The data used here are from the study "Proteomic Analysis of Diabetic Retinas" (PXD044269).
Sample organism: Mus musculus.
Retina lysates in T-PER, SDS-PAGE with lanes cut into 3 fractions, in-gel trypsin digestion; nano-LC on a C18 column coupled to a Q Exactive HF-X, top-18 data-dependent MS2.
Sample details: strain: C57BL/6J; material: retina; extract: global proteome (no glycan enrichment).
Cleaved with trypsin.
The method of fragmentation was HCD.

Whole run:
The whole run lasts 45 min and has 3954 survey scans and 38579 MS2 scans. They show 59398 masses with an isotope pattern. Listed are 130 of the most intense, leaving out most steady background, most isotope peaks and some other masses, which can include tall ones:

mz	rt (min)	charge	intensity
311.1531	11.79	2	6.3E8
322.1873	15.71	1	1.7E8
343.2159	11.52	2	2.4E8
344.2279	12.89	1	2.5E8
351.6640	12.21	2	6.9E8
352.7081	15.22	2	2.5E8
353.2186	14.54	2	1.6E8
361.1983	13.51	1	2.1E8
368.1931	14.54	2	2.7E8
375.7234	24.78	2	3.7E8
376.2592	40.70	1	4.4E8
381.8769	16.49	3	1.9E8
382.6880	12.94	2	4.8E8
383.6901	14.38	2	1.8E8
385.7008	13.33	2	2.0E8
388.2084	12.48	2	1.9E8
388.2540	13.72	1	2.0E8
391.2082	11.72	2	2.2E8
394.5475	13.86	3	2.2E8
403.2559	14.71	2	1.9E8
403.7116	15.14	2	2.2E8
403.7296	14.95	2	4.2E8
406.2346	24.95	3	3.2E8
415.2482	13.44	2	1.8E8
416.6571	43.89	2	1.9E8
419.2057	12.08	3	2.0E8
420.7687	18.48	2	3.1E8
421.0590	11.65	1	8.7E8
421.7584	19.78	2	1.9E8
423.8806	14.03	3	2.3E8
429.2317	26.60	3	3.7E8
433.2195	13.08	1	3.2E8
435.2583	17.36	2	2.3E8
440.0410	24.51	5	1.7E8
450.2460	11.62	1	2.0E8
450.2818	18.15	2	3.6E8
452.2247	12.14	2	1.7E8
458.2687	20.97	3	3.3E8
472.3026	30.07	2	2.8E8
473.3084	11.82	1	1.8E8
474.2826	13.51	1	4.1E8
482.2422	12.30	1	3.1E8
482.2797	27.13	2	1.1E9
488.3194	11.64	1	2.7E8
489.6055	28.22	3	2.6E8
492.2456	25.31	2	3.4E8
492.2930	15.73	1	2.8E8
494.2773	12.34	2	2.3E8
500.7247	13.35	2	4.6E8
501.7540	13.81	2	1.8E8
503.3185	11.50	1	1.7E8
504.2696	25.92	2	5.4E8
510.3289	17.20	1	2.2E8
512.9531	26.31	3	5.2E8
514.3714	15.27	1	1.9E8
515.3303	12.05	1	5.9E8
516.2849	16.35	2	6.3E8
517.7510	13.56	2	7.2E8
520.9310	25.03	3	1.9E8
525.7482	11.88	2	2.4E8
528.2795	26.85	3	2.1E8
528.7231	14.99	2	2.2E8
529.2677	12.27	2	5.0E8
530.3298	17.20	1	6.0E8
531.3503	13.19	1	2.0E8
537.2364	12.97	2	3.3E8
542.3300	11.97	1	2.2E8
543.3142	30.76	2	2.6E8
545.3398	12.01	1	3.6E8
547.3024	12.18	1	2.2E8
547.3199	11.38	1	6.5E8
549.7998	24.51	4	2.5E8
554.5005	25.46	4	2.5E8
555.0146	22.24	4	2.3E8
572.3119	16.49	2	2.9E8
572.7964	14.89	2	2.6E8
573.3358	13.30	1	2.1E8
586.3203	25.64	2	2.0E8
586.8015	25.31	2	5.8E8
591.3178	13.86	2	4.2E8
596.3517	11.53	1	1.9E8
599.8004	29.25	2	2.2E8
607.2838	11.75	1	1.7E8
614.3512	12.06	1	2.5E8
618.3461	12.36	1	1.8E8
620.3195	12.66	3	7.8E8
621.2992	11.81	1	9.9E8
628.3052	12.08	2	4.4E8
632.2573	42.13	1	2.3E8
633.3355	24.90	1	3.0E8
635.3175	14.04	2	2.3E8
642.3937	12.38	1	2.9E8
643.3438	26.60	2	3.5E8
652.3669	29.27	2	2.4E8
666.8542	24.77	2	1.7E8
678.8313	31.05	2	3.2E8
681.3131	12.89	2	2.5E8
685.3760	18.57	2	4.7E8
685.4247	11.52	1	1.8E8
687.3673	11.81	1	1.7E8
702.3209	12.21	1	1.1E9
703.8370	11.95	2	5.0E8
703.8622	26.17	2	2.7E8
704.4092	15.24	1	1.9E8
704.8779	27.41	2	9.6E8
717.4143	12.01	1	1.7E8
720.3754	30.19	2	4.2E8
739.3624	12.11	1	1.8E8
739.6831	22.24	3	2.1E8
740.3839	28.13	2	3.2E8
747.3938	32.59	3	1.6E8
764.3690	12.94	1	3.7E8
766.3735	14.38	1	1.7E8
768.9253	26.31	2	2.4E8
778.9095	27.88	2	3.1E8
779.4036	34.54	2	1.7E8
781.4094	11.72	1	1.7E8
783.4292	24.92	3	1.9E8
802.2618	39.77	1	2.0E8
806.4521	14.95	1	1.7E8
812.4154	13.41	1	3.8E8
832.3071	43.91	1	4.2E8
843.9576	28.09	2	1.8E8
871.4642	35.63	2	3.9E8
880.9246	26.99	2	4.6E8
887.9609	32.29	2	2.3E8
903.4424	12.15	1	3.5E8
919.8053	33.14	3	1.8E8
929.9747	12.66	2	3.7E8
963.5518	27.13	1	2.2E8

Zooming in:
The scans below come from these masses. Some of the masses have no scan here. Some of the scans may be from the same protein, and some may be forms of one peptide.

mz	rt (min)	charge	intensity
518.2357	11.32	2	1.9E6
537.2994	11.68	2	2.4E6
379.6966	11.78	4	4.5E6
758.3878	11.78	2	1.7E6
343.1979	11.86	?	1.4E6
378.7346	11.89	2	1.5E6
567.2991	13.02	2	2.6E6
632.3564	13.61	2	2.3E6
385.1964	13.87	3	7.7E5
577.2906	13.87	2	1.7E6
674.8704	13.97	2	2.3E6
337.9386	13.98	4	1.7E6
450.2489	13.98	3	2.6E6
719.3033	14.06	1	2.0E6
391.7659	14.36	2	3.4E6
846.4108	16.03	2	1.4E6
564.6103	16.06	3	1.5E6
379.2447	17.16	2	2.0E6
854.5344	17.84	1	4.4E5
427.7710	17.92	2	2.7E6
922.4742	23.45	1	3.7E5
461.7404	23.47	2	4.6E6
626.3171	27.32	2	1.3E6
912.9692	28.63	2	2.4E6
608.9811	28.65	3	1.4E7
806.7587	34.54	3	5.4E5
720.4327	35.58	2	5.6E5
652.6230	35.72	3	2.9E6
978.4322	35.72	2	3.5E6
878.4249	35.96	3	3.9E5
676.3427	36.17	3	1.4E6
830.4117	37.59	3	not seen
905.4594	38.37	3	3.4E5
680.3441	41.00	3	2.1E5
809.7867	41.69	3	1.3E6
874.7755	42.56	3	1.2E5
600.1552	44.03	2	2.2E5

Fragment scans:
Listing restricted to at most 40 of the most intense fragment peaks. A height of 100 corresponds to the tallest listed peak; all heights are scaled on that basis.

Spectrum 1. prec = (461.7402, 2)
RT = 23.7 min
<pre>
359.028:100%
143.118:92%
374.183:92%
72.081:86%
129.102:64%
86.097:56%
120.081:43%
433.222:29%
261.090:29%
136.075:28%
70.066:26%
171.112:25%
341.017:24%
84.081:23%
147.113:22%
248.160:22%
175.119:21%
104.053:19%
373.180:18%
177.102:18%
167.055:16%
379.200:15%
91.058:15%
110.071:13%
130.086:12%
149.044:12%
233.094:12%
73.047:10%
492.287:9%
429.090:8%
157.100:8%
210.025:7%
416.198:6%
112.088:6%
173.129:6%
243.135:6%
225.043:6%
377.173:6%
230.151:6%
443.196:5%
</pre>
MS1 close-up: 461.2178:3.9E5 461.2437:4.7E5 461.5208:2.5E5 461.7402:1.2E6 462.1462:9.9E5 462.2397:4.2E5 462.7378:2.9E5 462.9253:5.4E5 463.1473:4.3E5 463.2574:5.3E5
Putative peptide: AVMEIMTK (0.99)
Marked peaks: 143.12 a2 | 72.08 Imm-V | 129.10 y1-18 | 86.10 Imm-L/I | 171.11 b2 | 84.08 Imm-K-17 | 147.11 y1 | 248.16 y2 | 104.05 Imm-M | 379.20 y3 | 130.09 y1-17 | 492.29 y4 | 230.15 y2-18

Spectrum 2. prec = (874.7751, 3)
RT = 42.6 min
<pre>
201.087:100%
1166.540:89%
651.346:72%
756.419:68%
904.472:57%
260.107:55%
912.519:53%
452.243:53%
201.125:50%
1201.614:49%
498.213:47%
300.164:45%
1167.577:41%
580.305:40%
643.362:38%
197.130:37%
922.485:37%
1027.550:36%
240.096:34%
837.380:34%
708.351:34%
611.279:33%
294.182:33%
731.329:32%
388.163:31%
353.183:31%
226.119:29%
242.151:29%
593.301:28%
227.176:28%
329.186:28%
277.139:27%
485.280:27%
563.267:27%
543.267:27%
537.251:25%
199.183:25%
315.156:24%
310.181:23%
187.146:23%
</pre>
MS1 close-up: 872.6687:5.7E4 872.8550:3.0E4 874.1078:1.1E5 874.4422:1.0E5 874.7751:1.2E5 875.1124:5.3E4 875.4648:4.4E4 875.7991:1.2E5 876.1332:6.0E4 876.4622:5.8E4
Putative peptide: AEMQQILQGLDKVAEEWAQGTFK via the M+2 peak (0.85)
Marked peaks: 201.09 b2 | 1166.54 y10 | 651.35 y6 | 452.24 y4 | 1201.61 y21-18(2+) | 580.31 y5 | 294.18 y2 | 388.16 internal MQQ

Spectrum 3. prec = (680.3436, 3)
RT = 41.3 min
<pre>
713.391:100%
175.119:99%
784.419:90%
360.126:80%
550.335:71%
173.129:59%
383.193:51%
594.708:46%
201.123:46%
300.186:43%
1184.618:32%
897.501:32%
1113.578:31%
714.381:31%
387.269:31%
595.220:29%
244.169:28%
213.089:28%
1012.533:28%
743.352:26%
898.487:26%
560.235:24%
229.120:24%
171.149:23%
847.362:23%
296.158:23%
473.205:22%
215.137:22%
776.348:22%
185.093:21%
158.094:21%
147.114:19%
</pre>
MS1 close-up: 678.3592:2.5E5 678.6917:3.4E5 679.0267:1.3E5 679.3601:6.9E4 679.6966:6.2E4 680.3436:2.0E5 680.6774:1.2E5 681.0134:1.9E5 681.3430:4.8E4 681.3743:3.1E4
Putative peptide: [-17.0265]-QALSPDM[+15.9949]LATDLAYYLVR (0.99)
Marked peaks: 713.39 y5 | 175.12 y1 | 784.42 y6 | 550.34 y4 | 383.19 b4 | 1184.62 y10 | 897.50 y7 | 1113.58 y9 | 387.27 y3 | 1012.53 y8 | 296.16 b3 | 473.21 internal PDM[+15.9949]L | 158.09 y1-17

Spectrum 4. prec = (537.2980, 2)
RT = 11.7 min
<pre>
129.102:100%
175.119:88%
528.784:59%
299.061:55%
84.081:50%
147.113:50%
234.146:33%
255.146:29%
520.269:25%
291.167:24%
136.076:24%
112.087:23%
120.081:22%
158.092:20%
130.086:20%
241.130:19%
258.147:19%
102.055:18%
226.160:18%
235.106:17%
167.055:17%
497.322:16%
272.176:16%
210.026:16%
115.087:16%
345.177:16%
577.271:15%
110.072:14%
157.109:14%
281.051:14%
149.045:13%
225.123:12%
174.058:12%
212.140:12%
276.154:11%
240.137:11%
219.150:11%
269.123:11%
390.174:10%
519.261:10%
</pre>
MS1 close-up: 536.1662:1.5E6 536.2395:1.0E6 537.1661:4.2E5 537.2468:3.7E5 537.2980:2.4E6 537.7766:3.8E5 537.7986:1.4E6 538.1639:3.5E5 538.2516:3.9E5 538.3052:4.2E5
Putative peptide: REYQPKPR (0.90)
Marked peaks: 175.12 y1 | 528.78 p-17(2+) | 84.08 Imm-K-17 | 255.15 y2-17 | 136.08 Imm-Y | 112.09 Imm-R-17 | 158.09 y1-17 | 102.06 Imm-E | 497.32 y4 | 272.18 y2 | 577.27 b4 | 157.11 y1-18 | 269.12 b2-17

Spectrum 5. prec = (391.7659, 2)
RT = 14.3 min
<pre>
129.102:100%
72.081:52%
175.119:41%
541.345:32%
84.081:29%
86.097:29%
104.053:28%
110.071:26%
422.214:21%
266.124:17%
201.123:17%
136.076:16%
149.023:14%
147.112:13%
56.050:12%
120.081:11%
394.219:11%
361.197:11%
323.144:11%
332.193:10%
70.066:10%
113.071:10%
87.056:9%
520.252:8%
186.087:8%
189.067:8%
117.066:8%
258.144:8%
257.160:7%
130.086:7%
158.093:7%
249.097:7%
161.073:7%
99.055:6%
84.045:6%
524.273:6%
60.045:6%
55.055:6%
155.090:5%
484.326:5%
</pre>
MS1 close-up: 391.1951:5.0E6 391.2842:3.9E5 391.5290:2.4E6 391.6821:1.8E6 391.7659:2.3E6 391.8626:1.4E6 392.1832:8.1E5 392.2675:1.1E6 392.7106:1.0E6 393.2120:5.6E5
Putative peptide: LKGPLVR (0.95)
Marked peaks: 72.08 Imm-V | 175.12 y1 | 541.35 y5 | 84.08 Imm-K-17 | 86.10 Imm-L/I | 70.07 Imm-P | 257.16 y2-17 | 158.09 y1-17 | 484.33 y4

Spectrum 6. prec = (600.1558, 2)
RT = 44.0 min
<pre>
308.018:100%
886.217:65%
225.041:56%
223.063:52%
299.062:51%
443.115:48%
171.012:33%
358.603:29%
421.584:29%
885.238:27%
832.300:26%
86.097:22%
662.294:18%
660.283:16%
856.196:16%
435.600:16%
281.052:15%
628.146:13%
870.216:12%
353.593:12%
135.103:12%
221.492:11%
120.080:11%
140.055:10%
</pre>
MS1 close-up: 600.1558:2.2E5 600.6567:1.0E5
Putative peptide: unassigned

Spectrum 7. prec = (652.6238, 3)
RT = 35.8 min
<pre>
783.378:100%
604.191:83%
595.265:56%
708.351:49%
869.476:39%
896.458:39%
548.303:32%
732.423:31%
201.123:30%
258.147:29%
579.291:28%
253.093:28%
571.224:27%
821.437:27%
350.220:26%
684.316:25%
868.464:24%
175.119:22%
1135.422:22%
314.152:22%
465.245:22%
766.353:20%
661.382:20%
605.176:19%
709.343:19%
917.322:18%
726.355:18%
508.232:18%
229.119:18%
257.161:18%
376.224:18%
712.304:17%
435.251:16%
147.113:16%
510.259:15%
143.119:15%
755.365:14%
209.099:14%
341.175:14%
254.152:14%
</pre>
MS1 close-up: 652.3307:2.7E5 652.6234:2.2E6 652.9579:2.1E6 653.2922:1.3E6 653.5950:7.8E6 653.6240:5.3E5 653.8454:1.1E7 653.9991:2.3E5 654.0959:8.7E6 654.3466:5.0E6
Putative peptide: M[+15.9949]ED[-18.0106]TEPFSAELLSAMMR (0.15) / M[+15.9949]EDT[-18.0106]EPFSAELLSAMMR (0.05) / M[+15.9949]E[-18.0106]DTEPFSAELLSAMMR (0.05) / M[+15.9949]EDTE[-18.0106]PFSAELLSAMMR (0.05)
Marked peaks (best match): 783.38 y14-17(2+) | 604.19 b5 | 595.27 y5 | 708.35 y6 | 821.44 y7 | 175.12 y1 | 1135.42 b10 | 917.32 b8-18 | 508.23 y4

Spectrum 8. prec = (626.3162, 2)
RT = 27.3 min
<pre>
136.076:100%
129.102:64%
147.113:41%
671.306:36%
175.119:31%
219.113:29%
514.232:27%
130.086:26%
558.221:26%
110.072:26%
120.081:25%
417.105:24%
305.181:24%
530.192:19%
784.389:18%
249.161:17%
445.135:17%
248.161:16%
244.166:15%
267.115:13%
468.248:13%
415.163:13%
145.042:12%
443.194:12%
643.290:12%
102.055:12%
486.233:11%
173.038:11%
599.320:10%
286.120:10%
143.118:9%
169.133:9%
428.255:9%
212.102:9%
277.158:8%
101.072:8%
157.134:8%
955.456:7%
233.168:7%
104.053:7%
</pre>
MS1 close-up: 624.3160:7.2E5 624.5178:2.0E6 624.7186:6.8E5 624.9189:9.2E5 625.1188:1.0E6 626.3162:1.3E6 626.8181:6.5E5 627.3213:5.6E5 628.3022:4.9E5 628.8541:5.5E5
Putative peptide: M[+15.9949]AED[-18.0106]LILYGTK (0.60) / M[+15.9949]AE[-18.0106]DLILYGTK (0.30)
Marked peaks (best match): 136.08 Imm-Y | 129.10 y1-18 | 147.11 y1 | 671.31 b6 | 130.09 y1-17 | 558.22 b5 | 305.18 y3 | 784.39 b7 | 445.14 b4 | 248.16 y2 | 468.25 y4 | 102.06 Imm-E | 104.05 Imm-M

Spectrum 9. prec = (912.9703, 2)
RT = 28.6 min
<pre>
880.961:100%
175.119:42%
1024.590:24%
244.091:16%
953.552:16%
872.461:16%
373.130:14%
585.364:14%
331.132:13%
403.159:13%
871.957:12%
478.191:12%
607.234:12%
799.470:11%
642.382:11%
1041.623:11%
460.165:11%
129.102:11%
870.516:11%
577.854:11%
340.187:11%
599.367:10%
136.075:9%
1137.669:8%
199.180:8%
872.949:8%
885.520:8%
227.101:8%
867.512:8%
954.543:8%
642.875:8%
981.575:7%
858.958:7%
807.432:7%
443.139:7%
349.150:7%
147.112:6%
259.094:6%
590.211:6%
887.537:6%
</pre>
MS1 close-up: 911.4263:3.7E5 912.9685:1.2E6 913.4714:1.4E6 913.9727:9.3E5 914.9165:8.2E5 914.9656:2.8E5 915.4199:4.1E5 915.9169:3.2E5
Putative peptide: FSNEEIAM[+15.9949]ATVTALRR (0.90)
Marked peaks: 880.96 p-64(2+) | 175.12 y1 | 478.19 b4 | 607.23 b5 | 799.47 y7-17 | 460.17 internal SNEE | 870.52 y8-17 | 599.37 y5-17 | 349.15 b3 | 590.21 b5-17 | 887.54 y8

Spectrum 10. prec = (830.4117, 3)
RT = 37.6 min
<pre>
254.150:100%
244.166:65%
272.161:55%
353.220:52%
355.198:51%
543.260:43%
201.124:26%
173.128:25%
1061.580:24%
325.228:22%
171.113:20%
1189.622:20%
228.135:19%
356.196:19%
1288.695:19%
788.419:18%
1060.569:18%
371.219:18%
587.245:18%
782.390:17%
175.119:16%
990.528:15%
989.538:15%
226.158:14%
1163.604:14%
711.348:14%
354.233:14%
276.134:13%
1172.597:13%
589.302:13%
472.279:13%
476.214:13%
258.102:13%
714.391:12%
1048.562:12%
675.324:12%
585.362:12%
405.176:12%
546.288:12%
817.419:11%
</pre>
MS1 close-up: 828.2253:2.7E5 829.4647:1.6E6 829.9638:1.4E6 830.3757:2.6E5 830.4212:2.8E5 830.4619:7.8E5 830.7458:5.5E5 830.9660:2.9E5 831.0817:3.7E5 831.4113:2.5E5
Putative peptide: M[+15.9949]VIS[-18.0106]NPAATQSDIDFLIEEIER (0.30)
Marked peaks: 543.26 b5 | 788.42 y6 | 782.39 b8 | 175.12 y1 | 1163.60 y9 | 711.35 b7 | 1048.56 y8 | 675.32 y5 | 546.29 y4

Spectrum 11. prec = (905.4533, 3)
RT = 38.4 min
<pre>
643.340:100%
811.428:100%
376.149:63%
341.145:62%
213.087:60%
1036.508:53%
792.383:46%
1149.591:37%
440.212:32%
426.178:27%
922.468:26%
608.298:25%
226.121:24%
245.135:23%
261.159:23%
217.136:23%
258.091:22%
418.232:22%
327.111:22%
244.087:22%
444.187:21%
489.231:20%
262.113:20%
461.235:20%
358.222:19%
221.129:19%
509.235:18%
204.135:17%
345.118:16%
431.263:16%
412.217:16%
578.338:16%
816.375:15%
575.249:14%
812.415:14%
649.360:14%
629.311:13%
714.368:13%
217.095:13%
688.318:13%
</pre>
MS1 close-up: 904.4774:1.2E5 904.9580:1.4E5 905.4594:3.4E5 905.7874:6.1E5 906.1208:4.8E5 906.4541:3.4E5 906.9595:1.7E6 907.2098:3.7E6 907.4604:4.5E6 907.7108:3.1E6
Putative peptide: FNENITFGQLGTFTHNMLAFGLNK (0.60)
Marked peaks: 261.16 y2 | 431.26 y4 | 578.34 y5 | 649.36 y6

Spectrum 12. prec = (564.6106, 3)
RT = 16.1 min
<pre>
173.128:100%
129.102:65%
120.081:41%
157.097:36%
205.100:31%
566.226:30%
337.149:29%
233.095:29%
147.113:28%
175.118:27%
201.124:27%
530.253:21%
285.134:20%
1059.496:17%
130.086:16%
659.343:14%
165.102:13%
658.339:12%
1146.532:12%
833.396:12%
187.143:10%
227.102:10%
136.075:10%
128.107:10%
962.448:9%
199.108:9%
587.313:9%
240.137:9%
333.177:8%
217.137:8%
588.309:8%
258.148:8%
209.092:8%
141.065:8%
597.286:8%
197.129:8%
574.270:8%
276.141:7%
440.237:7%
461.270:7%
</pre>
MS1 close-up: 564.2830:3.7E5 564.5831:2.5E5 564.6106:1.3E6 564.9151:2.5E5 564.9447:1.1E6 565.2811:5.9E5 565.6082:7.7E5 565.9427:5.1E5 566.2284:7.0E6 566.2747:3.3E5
Putative peptide: TVTMISPEDEQKGEK (0.99)
Marked peaks: 173.13 a2 | 129.10 y1-18 | 147.11 y1 | 201.12 b2 | 530.25 y9(2+) | 1059.50 y9 | 130.09 y1-17 | 1146.53 y10 | 833.40 y7 | 962.45 y8 | 333.18 y3 | 258.15 y2-18 | 461.27 y4

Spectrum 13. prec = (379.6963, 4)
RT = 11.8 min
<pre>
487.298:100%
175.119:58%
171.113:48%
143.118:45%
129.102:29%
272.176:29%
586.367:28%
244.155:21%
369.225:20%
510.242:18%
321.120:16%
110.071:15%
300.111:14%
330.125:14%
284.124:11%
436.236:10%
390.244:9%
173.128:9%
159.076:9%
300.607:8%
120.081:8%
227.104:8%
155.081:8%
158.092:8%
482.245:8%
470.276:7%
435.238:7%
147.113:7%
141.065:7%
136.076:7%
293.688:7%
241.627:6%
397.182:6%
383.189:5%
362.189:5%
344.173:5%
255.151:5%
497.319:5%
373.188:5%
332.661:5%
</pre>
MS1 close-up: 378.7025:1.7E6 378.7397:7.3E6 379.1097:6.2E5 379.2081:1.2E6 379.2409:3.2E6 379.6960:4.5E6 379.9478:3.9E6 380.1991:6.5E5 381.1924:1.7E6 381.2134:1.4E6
Putative peptide: RDTHPGEPEKPPR (0.99)
Marked peaks: 175.12 y1 | 272.18 y2 | 369.23 y3 | 510.24 b4 | 110.07 Imm-H | 284.12 internal PGE | 158.09 y1-17 | 482.25 a4 | 397.18 b7(2+) | 383.19 b10(3+) | 497.32 y4 | 373.19 b3 | 332.66 b6(2+)

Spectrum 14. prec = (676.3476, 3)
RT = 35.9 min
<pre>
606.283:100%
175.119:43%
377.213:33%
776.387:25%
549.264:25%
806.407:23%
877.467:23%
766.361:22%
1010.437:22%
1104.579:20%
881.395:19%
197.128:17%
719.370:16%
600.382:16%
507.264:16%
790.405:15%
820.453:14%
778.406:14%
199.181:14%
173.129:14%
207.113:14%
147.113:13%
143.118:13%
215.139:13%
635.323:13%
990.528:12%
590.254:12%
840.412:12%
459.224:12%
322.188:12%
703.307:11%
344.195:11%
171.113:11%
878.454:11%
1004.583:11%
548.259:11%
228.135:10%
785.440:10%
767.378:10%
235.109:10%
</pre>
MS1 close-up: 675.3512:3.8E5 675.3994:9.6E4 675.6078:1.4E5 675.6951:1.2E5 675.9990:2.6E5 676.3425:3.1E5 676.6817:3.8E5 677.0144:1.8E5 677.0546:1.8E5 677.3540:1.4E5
Putative peptide: [-18.0106]-ELFSPLHALNFGIGGDTTR (0.70)
Marked peaks: 606.28 y6 | 175.12 y1 | 377.21 y3 | 776.39 y8 | 549.26 y5 | 806.41 b7 | 877.47 b8 | 1104.58 b10 | 197.13 a2 | 719.37 y7 | 207.11 b2-18 | 143.12 internal GI-28 | 990.53 b9 | 459.22 b4 | 322.19 internal LHA | 344.20 a3 | 171.11 internal GI | 228.14 internal LN | 235.11 internal FS

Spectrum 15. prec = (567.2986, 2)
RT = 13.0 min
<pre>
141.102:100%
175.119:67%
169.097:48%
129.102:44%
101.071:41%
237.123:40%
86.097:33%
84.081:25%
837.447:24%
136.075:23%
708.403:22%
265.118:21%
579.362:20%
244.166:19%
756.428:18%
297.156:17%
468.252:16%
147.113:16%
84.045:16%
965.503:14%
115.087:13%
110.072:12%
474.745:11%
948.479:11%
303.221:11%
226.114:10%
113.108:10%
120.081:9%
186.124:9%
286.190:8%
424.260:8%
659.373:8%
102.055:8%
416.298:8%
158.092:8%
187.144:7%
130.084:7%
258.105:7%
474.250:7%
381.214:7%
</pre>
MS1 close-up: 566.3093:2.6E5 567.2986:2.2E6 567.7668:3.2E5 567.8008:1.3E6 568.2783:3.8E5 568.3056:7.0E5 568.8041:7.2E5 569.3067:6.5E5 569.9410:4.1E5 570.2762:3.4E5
Putative peptide: [+26.0157]-AAQEEYIKR (0.80)
Marked peaks: 141.10 a2 | 175.12 y1 | 169.10 b2 | 101.07 Imm-Q | 86.10 Imm-L/I | 84.08 Imm-K-17 | 837.45 y6 | 136.08 Imm-Y | 708.40 y5 | 579.36 y4 | 297.16 b3 | 84.05 Imm-E-18 | 965.50 y7 | 474.75 y7-17(2+) | 948.48 y7-17 | 286.19 y2-17 | 102.06 Imm-E | 416.30 y3 | 158.09 y1-17 | 474.25 y7-18(2+)

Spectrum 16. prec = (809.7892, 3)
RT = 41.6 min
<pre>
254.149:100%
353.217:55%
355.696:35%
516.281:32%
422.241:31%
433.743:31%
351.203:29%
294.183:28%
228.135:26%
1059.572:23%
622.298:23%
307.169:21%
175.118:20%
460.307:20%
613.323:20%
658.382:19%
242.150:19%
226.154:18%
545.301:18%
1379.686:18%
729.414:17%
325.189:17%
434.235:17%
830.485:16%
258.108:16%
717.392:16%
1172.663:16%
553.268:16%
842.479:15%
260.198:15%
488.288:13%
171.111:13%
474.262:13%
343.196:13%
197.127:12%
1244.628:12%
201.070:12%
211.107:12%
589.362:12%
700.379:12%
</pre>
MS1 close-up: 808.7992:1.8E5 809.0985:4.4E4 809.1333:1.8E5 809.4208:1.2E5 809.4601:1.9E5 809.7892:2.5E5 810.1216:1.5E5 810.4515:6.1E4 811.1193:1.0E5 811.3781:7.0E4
Putative peptide: unidentified

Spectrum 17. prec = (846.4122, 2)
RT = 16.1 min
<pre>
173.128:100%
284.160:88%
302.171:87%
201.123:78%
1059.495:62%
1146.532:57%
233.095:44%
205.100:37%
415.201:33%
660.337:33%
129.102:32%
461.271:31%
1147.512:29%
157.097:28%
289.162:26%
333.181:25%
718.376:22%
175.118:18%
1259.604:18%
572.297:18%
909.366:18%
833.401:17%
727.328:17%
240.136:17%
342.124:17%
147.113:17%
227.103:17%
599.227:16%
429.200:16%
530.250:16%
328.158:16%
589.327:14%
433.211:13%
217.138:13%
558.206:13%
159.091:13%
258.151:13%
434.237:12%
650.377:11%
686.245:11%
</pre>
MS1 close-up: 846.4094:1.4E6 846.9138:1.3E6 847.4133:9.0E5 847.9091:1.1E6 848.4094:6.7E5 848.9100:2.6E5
Same neutral mass as scan 12, at another charge and at about the same time. Shared peaks include that scan's b2, y1, y4, y7, y9, y9(2+) and y10.
Putative peptide: TVTMISPEDEQKGEK (0.99)
Marked peaks: 173.13 a2 | 284.16 b3-18 | 302.17 b3 | 201.12 b2 | 1059.50 y9 | 1146.53 y10 | 233.10 internal TM | 205.10 internal TM-28 | 415.20 b4-18 | 129.10 y1-18 | 461.27 y4 | 718.38 y6 | 1259.60 y11 | 833.40 y7 | 727.33 internal PEDEQK | 147.11 y1 | 227.10 internal PE | 599.23 internal PEDEQ | 530.25 y9(2+) | 589.33 y5 | 433.21 b4

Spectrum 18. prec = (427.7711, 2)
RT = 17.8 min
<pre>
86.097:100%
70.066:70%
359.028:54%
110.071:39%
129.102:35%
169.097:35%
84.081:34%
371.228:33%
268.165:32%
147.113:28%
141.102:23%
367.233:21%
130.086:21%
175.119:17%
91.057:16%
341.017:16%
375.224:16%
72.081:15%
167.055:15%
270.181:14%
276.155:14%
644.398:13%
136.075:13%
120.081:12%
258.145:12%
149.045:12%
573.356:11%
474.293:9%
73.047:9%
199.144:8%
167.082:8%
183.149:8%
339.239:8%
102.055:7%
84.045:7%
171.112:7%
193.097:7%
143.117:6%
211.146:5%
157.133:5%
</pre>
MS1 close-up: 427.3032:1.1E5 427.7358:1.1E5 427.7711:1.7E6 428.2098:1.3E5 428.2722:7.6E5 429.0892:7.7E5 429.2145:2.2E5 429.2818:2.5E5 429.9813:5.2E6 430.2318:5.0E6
Putative peptide: IPAVVVEK (0.99)
Marked peaks: 86.10 Imm-L/I | 70.07 Imm-P | 129.10 y1-18 | 169.10 internal PA | 84.08 Imm-K-17 | 371.23 y7(2+) | 268.17 internal PAV | 147.11 y1 | 141.10 internal PA-28 | 367.23 internal PAVV | 130.09 y1-17 | 375.22 y3 | 72.08 Imm-V | 270.18 internal AVV | 276.16 y2 | 644.40 y6 | 258.15 y2-18 | 573.36 y5 | 474.29 y4 | 199.14 internal VV | 183.15 a2 | 102.06 Imm-E | 84.05 Imm-E-18 | 171.11 internal AV | 143.12 internal AV-28 | 211.15 b2

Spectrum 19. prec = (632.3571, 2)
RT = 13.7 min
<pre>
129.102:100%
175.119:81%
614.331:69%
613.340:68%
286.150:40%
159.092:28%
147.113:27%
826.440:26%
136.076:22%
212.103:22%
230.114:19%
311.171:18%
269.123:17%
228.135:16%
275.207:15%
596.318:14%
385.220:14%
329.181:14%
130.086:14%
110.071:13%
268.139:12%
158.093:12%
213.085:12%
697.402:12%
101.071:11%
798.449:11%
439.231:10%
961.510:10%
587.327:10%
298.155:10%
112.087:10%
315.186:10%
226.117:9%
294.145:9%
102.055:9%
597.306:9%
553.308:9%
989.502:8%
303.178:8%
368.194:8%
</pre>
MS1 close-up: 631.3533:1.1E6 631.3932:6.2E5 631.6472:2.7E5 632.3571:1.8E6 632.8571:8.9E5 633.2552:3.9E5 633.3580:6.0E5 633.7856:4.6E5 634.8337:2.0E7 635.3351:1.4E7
Putative peptide: RIQGIEEYKK (0.90)
Marked peaks: 129.10 y1-18 | 147.11 y1 | 826.44 b7 | 136.08 Imm-Y | 275.21 y2 | 130.09 y1-17 | 697.40 b6 | 101.07 Imm-Q | 798.45 a7 | 961.51 a8 | 112.09 Imm-R-17 | 102.06 Imm-E | 989.50 b8

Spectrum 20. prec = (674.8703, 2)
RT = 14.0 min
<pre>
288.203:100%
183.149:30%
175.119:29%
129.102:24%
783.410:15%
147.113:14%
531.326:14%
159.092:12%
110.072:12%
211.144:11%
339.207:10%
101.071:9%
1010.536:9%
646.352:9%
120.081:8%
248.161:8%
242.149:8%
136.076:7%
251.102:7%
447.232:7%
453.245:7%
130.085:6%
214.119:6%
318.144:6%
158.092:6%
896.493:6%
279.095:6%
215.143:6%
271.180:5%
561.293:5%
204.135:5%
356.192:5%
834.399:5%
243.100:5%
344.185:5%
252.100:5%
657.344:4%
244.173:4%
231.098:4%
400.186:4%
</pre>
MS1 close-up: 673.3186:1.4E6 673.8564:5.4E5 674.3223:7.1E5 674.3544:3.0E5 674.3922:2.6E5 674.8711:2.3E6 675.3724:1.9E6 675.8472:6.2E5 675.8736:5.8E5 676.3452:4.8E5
Putative peptide: PLQNLHDKDLR (0.99)
Marked peaks: 288.20 y2 | 183.15 a2 | 175.12 y1 | 783.41 y6 | 531.33 y4 | 110.07 Imm-H | 211.14 b2 | 101.07 Imm-Q | 1010.54 y8 | 646.35 y5 | 242.15 internal LQ | 453.25 b4 | 158.09 y1-17 | 896.49 y7 | 271.18 y2-17 | 561.29 y9-17(2+) | 356.19 internal LQN

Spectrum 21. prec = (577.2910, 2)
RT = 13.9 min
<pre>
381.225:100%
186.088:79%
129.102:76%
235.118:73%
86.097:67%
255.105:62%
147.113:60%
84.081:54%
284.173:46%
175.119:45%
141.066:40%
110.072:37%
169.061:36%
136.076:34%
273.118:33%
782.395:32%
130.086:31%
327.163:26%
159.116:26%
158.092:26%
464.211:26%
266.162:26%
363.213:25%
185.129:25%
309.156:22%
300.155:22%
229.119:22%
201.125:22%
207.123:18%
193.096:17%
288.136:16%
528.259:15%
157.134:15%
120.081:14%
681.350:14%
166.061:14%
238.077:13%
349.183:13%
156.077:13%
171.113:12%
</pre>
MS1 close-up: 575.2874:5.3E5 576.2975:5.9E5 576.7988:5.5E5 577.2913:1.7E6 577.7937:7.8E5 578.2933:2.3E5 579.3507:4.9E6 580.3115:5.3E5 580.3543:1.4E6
Putative peptide: ANSVTWNPHK (0.99)
Marked peaks: 381.23 y3 | 186.09 b2 | 129.10 y1-18 | 235.12 internal PH | 255.11 b3-18 | 147.11 y1 | 84.08 Imm-K-17 | 284.17 y2 | 110.07 Imm-H | 169.06 b2-17 | 273.12 b3 | 782.40 y6 | 130.09 y1-17 | 158.09 a2 | 266.16 y2-18 | 363.21 y3-18 | 201.13 internal VT | 207.12 internal PH-28 | 288.14 internal TW | 681.35 y5

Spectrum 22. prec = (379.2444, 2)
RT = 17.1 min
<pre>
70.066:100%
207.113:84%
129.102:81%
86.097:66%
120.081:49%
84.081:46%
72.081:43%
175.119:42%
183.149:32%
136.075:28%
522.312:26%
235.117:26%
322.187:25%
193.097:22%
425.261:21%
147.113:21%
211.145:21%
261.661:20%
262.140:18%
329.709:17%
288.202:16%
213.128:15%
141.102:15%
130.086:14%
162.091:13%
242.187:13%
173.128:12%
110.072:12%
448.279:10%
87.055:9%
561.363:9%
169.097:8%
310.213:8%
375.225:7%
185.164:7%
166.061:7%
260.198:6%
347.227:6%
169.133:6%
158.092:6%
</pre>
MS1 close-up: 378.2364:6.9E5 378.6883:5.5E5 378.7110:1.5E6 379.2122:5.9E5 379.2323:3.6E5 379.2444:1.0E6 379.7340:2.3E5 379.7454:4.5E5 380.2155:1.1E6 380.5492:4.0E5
Putative peptide: VPLTSLK (0.99)
Marked peaks: 70.07 Imm-P | 129.10 y1-18 | 86.10 Imm-L/I | 84.08 Imm-K-17 | 72.08 Imm-V | 147.11 y1 | 329.71 y6(2+) | 130.09 y1-17 | 242.19 y2-18 | 448.28 y4 | 561.36 y5 | 310.21 b3 | 260.20 y2 | 347.23 y3 | 169.13 a2

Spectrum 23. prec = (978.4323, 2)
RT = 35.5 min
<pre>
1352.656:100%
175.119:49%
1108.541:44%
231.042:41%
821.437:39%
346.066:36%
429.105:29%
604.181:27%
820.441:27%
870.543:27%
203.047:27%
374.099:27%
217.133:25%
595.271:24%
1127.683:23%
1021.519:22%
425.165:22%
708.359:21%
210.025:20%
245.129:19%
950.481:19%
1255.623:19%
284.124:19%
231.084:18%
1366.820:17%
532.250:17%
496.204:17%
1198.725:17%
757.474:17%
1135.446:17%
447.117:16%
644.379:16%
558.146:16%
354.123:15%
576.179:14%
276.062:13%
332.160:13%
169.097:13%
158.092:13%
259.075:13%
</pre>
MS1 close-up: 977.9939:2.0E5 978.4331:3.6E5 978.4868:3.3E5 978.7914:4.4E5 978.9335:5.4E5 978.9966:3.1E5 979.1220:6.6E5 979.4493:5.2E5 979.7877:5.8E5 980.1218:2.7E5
Putative peptide: M[+15.9949]E[-18.0106]DTEPFSAELLSAMMR (0.80) / M[+15.9949]ED[-18.0106]TEPFSAELLSAMMR (0.10)
Marked peaks (best match): 1352.66 y12 | 175.12 y1 | 1108.54 y10 | 821.44 y7 | 604.18 b5 | 374.10 b3 | 217.13 internal PF-28 | 595.27 y5 | 1021.52 y9 | 708.36 y6 | 245.13 internal PF | 950.48 y8 | 1255.62 y11 | 231.08 a2 | 1135.45 b10 | 332.16 internal PFS | 158.09 y1-17 | 259.08 b2

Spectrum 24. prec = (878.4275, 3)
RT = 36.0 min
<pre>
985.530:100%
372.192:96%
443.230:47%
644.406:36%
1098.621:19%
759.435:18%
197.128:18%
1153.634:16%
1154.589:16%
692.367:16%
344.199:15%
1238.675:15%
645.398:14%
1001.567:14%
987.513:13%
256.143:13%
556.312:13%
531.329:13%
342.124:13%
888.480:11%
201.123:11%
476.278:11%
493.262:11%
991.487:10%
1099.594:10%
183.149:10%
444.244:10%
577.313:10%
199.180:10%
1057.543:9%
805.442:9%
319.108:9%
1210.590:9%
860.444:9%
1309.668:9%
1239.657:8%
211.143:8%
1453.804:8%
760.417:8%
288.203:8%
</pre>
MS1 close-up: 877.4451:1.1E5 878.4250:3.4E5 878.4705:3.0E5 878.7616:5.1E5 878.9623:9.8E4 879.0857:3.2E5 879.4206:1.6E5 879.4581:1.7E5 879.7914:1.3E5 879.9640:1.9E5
Putative peptide: [-17.0265]-QLFALSC[+57.0215]AAEEQGM[+15.9949]LPEDLSGVIR (0.90)
Marked peaks: 985.53 y9 | 372.19 b3 | 443.23 b4 | 644.41 y6 | 1098.62 y10 | 759.44 y7 | 197.13 a2 | 344.20 a3 | 1238.68 y12-64 | 556.31 b5 | 531.33 y5 | 888.48 y8 | 201.12 internal LS | 493.26 y9(2+) | 183.15 internal LP-28 | 319.11 internal SC[+57.0215]A | 211.14 internal LP | 288.20 y2

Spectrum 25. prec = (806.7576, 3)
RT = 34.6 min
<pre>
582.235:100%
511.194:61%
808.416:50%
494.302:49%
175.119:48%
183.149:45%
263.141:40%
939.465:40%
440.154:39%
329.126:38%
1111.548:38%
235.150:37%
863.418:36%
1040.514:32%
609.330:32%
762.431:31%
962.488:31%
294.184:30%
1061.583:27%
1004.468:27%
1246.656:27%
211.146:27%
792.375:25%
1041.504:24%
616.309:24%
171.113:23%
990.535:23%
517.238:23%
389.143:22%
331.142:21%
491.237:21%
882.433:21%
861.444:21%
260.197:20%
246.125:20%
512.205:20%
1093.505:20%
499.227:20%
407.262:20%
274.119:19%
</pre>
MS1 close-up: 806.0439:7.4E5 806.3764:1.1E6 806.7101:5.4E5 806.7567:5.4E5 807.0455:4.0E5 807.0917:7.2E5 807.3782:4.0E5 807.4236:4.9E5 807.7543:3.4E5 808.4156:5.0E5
Putative peptide: [+42.0106]-MEHAAPLAVPLGQAEVFQALQR (0.99)
Marked peaks: 582.24 b5 | 511.19 b4 | 175.12 y1 | 440.15 b3 | 863.42 b8 | 762.43 y6 | 962.49 b9 | 1061.58 y9 | 1246.66 y11 | 792.38 b7 | 1041.50 b10-18 | 990.54 y8 | 331.14 b6-18(2+)
Apparently also in the isolation window: VSC[+57.0215]LGVTDDGMAVATGSWDSFLK [z=3] - 260.20 y2 | 609.33 y5 | 882.43 y7 | 939.47 y8 | 1040.51 y9 | 1111.55 y10

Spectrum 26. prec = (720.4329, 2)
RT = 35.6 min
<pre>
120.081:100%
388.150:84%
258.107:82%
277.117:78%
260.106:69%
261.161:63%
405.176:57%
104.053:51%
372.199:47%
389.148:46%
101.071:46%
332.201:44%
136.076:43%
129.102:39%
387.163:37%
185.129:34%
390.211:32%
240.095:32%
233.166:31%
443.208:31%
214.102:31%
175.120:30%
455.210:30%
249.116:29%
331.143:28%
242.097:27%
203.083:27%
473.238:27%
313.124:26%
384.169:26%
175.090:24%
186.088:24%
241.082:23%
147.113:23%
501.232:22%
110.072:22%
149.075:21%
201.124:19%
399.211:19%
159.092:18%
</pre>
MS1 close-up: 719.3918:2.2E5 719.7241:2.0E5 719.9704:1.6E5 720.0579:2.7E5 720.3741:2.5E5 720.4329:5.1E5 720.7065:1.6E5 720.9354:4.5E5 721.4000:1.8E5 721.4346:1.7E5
Putative peptide: not identified

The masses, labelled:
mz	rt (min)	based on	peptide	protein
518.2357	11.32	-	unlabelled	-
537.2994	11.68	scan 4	REYQPKPR	Sh3gl2
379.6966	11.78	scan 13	RDTHPGEPEKPPR	Myef2
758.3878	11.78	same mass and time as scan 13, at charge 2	RDTHPGEPEKPPR	Myef2
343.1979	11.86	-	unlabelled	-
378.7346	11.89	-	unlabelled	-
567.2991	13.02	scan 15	[+26.0157]-AAQEEYIKR (uncertain)	Aldoa, if the peptide is right
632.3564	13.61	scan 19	RIQGIEEYKK	Dync1li1
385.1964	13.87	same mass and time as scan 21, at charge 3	ANSVTWNPHK	Gad1 (or a close relative)
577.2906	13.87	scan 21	ANSVTWNPHK	Gad1 (or a close relative)
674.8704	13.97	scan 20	PLQNLHDKDLR	Sh3gl2
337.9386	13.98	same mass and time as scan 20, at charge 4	PLQNLHDKDLR	Sh3gl2
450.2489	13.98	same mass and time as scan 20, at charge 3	PLQNLHDKDLR	Sh3gl2
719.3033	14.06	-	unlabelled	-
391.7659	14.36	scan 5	LKGPLVR	Kiaa0513
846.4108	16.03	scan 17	TVTMISPEDEQKGEK	Kiaa0513
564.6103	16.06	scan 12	TVTMISPEDEQKGEK	Kiaa0513
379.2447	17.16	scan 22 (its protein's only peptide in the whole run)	VPLTSLK	Wdr37 (rests on one peptide)
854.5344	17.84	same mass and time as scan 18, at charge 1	IPAVVVEK	Dync1li1
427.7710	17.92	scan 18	IPAVVVEK	Dync1li1
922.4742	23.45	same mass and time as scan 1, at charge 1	AVMEIMTK	Sh3gl2
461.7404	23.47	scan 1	AVMEIMTK	Sh3gl2
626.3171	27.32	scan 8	M[+15.9949]AED[-18.0106]LILYGTK (site uncertain)	Asl
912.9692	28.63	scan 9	FSNEEIAM[+15.9949]ATVTALRR	Aldoa
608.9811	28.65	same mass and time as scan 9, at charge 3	FSNEEIAM[+15.9949]ATVTALRR	Aldoa
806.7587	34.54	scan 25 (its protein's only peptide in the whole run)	[+42.0106]-MEHAAPLAVPLGQAEVFQALQR	Thoc6 (rests on one peptide)
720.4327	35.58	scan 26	unlabelled	-
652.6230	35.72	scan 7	M[+15.9949]ED[-18.0106]TEPFSAELLSAMMR (only a guess)	Gnao1, if the peptide is right
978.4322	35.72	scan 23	M[+15.9949]E[-18.0106]DTEPFSAELLSAMMR (site uncertain)	Gnao1
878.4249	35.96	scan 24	[-17.0265]-QLFALSC[+57.0215]AAEEQGM[+15.9949]LPEDLSGVIR	Gnai2
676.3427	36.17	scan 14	[-18.0106]-ELFSPLHALNFGIGGDTTR (uncertain)	Pafah1b2, if the peptide is right
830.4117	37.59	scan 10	M[+15.9949]VIS[-18.0106]NPAATQSDIDFLIEEIER (only a guess)	Gad1, if the peptide is right
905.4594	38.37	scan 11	FNENITFGQLGTFTHNMLAFGLNK (uncertain)	Kiaa0513, if the peptide is right
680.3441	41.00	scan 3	[-17.0265]-QALSPDM[+15.9949]LATDLAYYLVR	Asl
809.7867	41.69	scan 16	unlabelled	-
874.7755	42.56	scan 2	AEMQQILQGLDKVAEEWAQGTFK via the M+2 peak	Asl
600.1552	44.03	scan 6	unlabelled	-

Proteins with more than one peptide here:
- Scans 1, 4 and 20: 3 peptides of Endophilin-A1 (Sh3gl2, Q62420). These scans cover residues 46-53, 142-152 and 253-260 of its 352 residues.
- Scans 2, 3 and 8: 3 peptides of Argininosuccinate lyase (Asl, Q91YI0). These scans cover residues 58-80, 256-266 and 362-379 of its 464 residues.
- Scans 5, 12 and 17: 2 peptides of Uncharacterized protein KIAA0513 (Kiaa0513, Q8R0A7). These scans cover residues 248-254 and 270-284 of its 407 residues. Scan 11 may belong here too.
- Scans 18 and 19: 2 peptides of Cytoplasmic dynein 1 light intermediate chain 1 (Dync1li1, Q8R1Q8). These scans cover residues 86-95 and 311-318 of its 523 residues.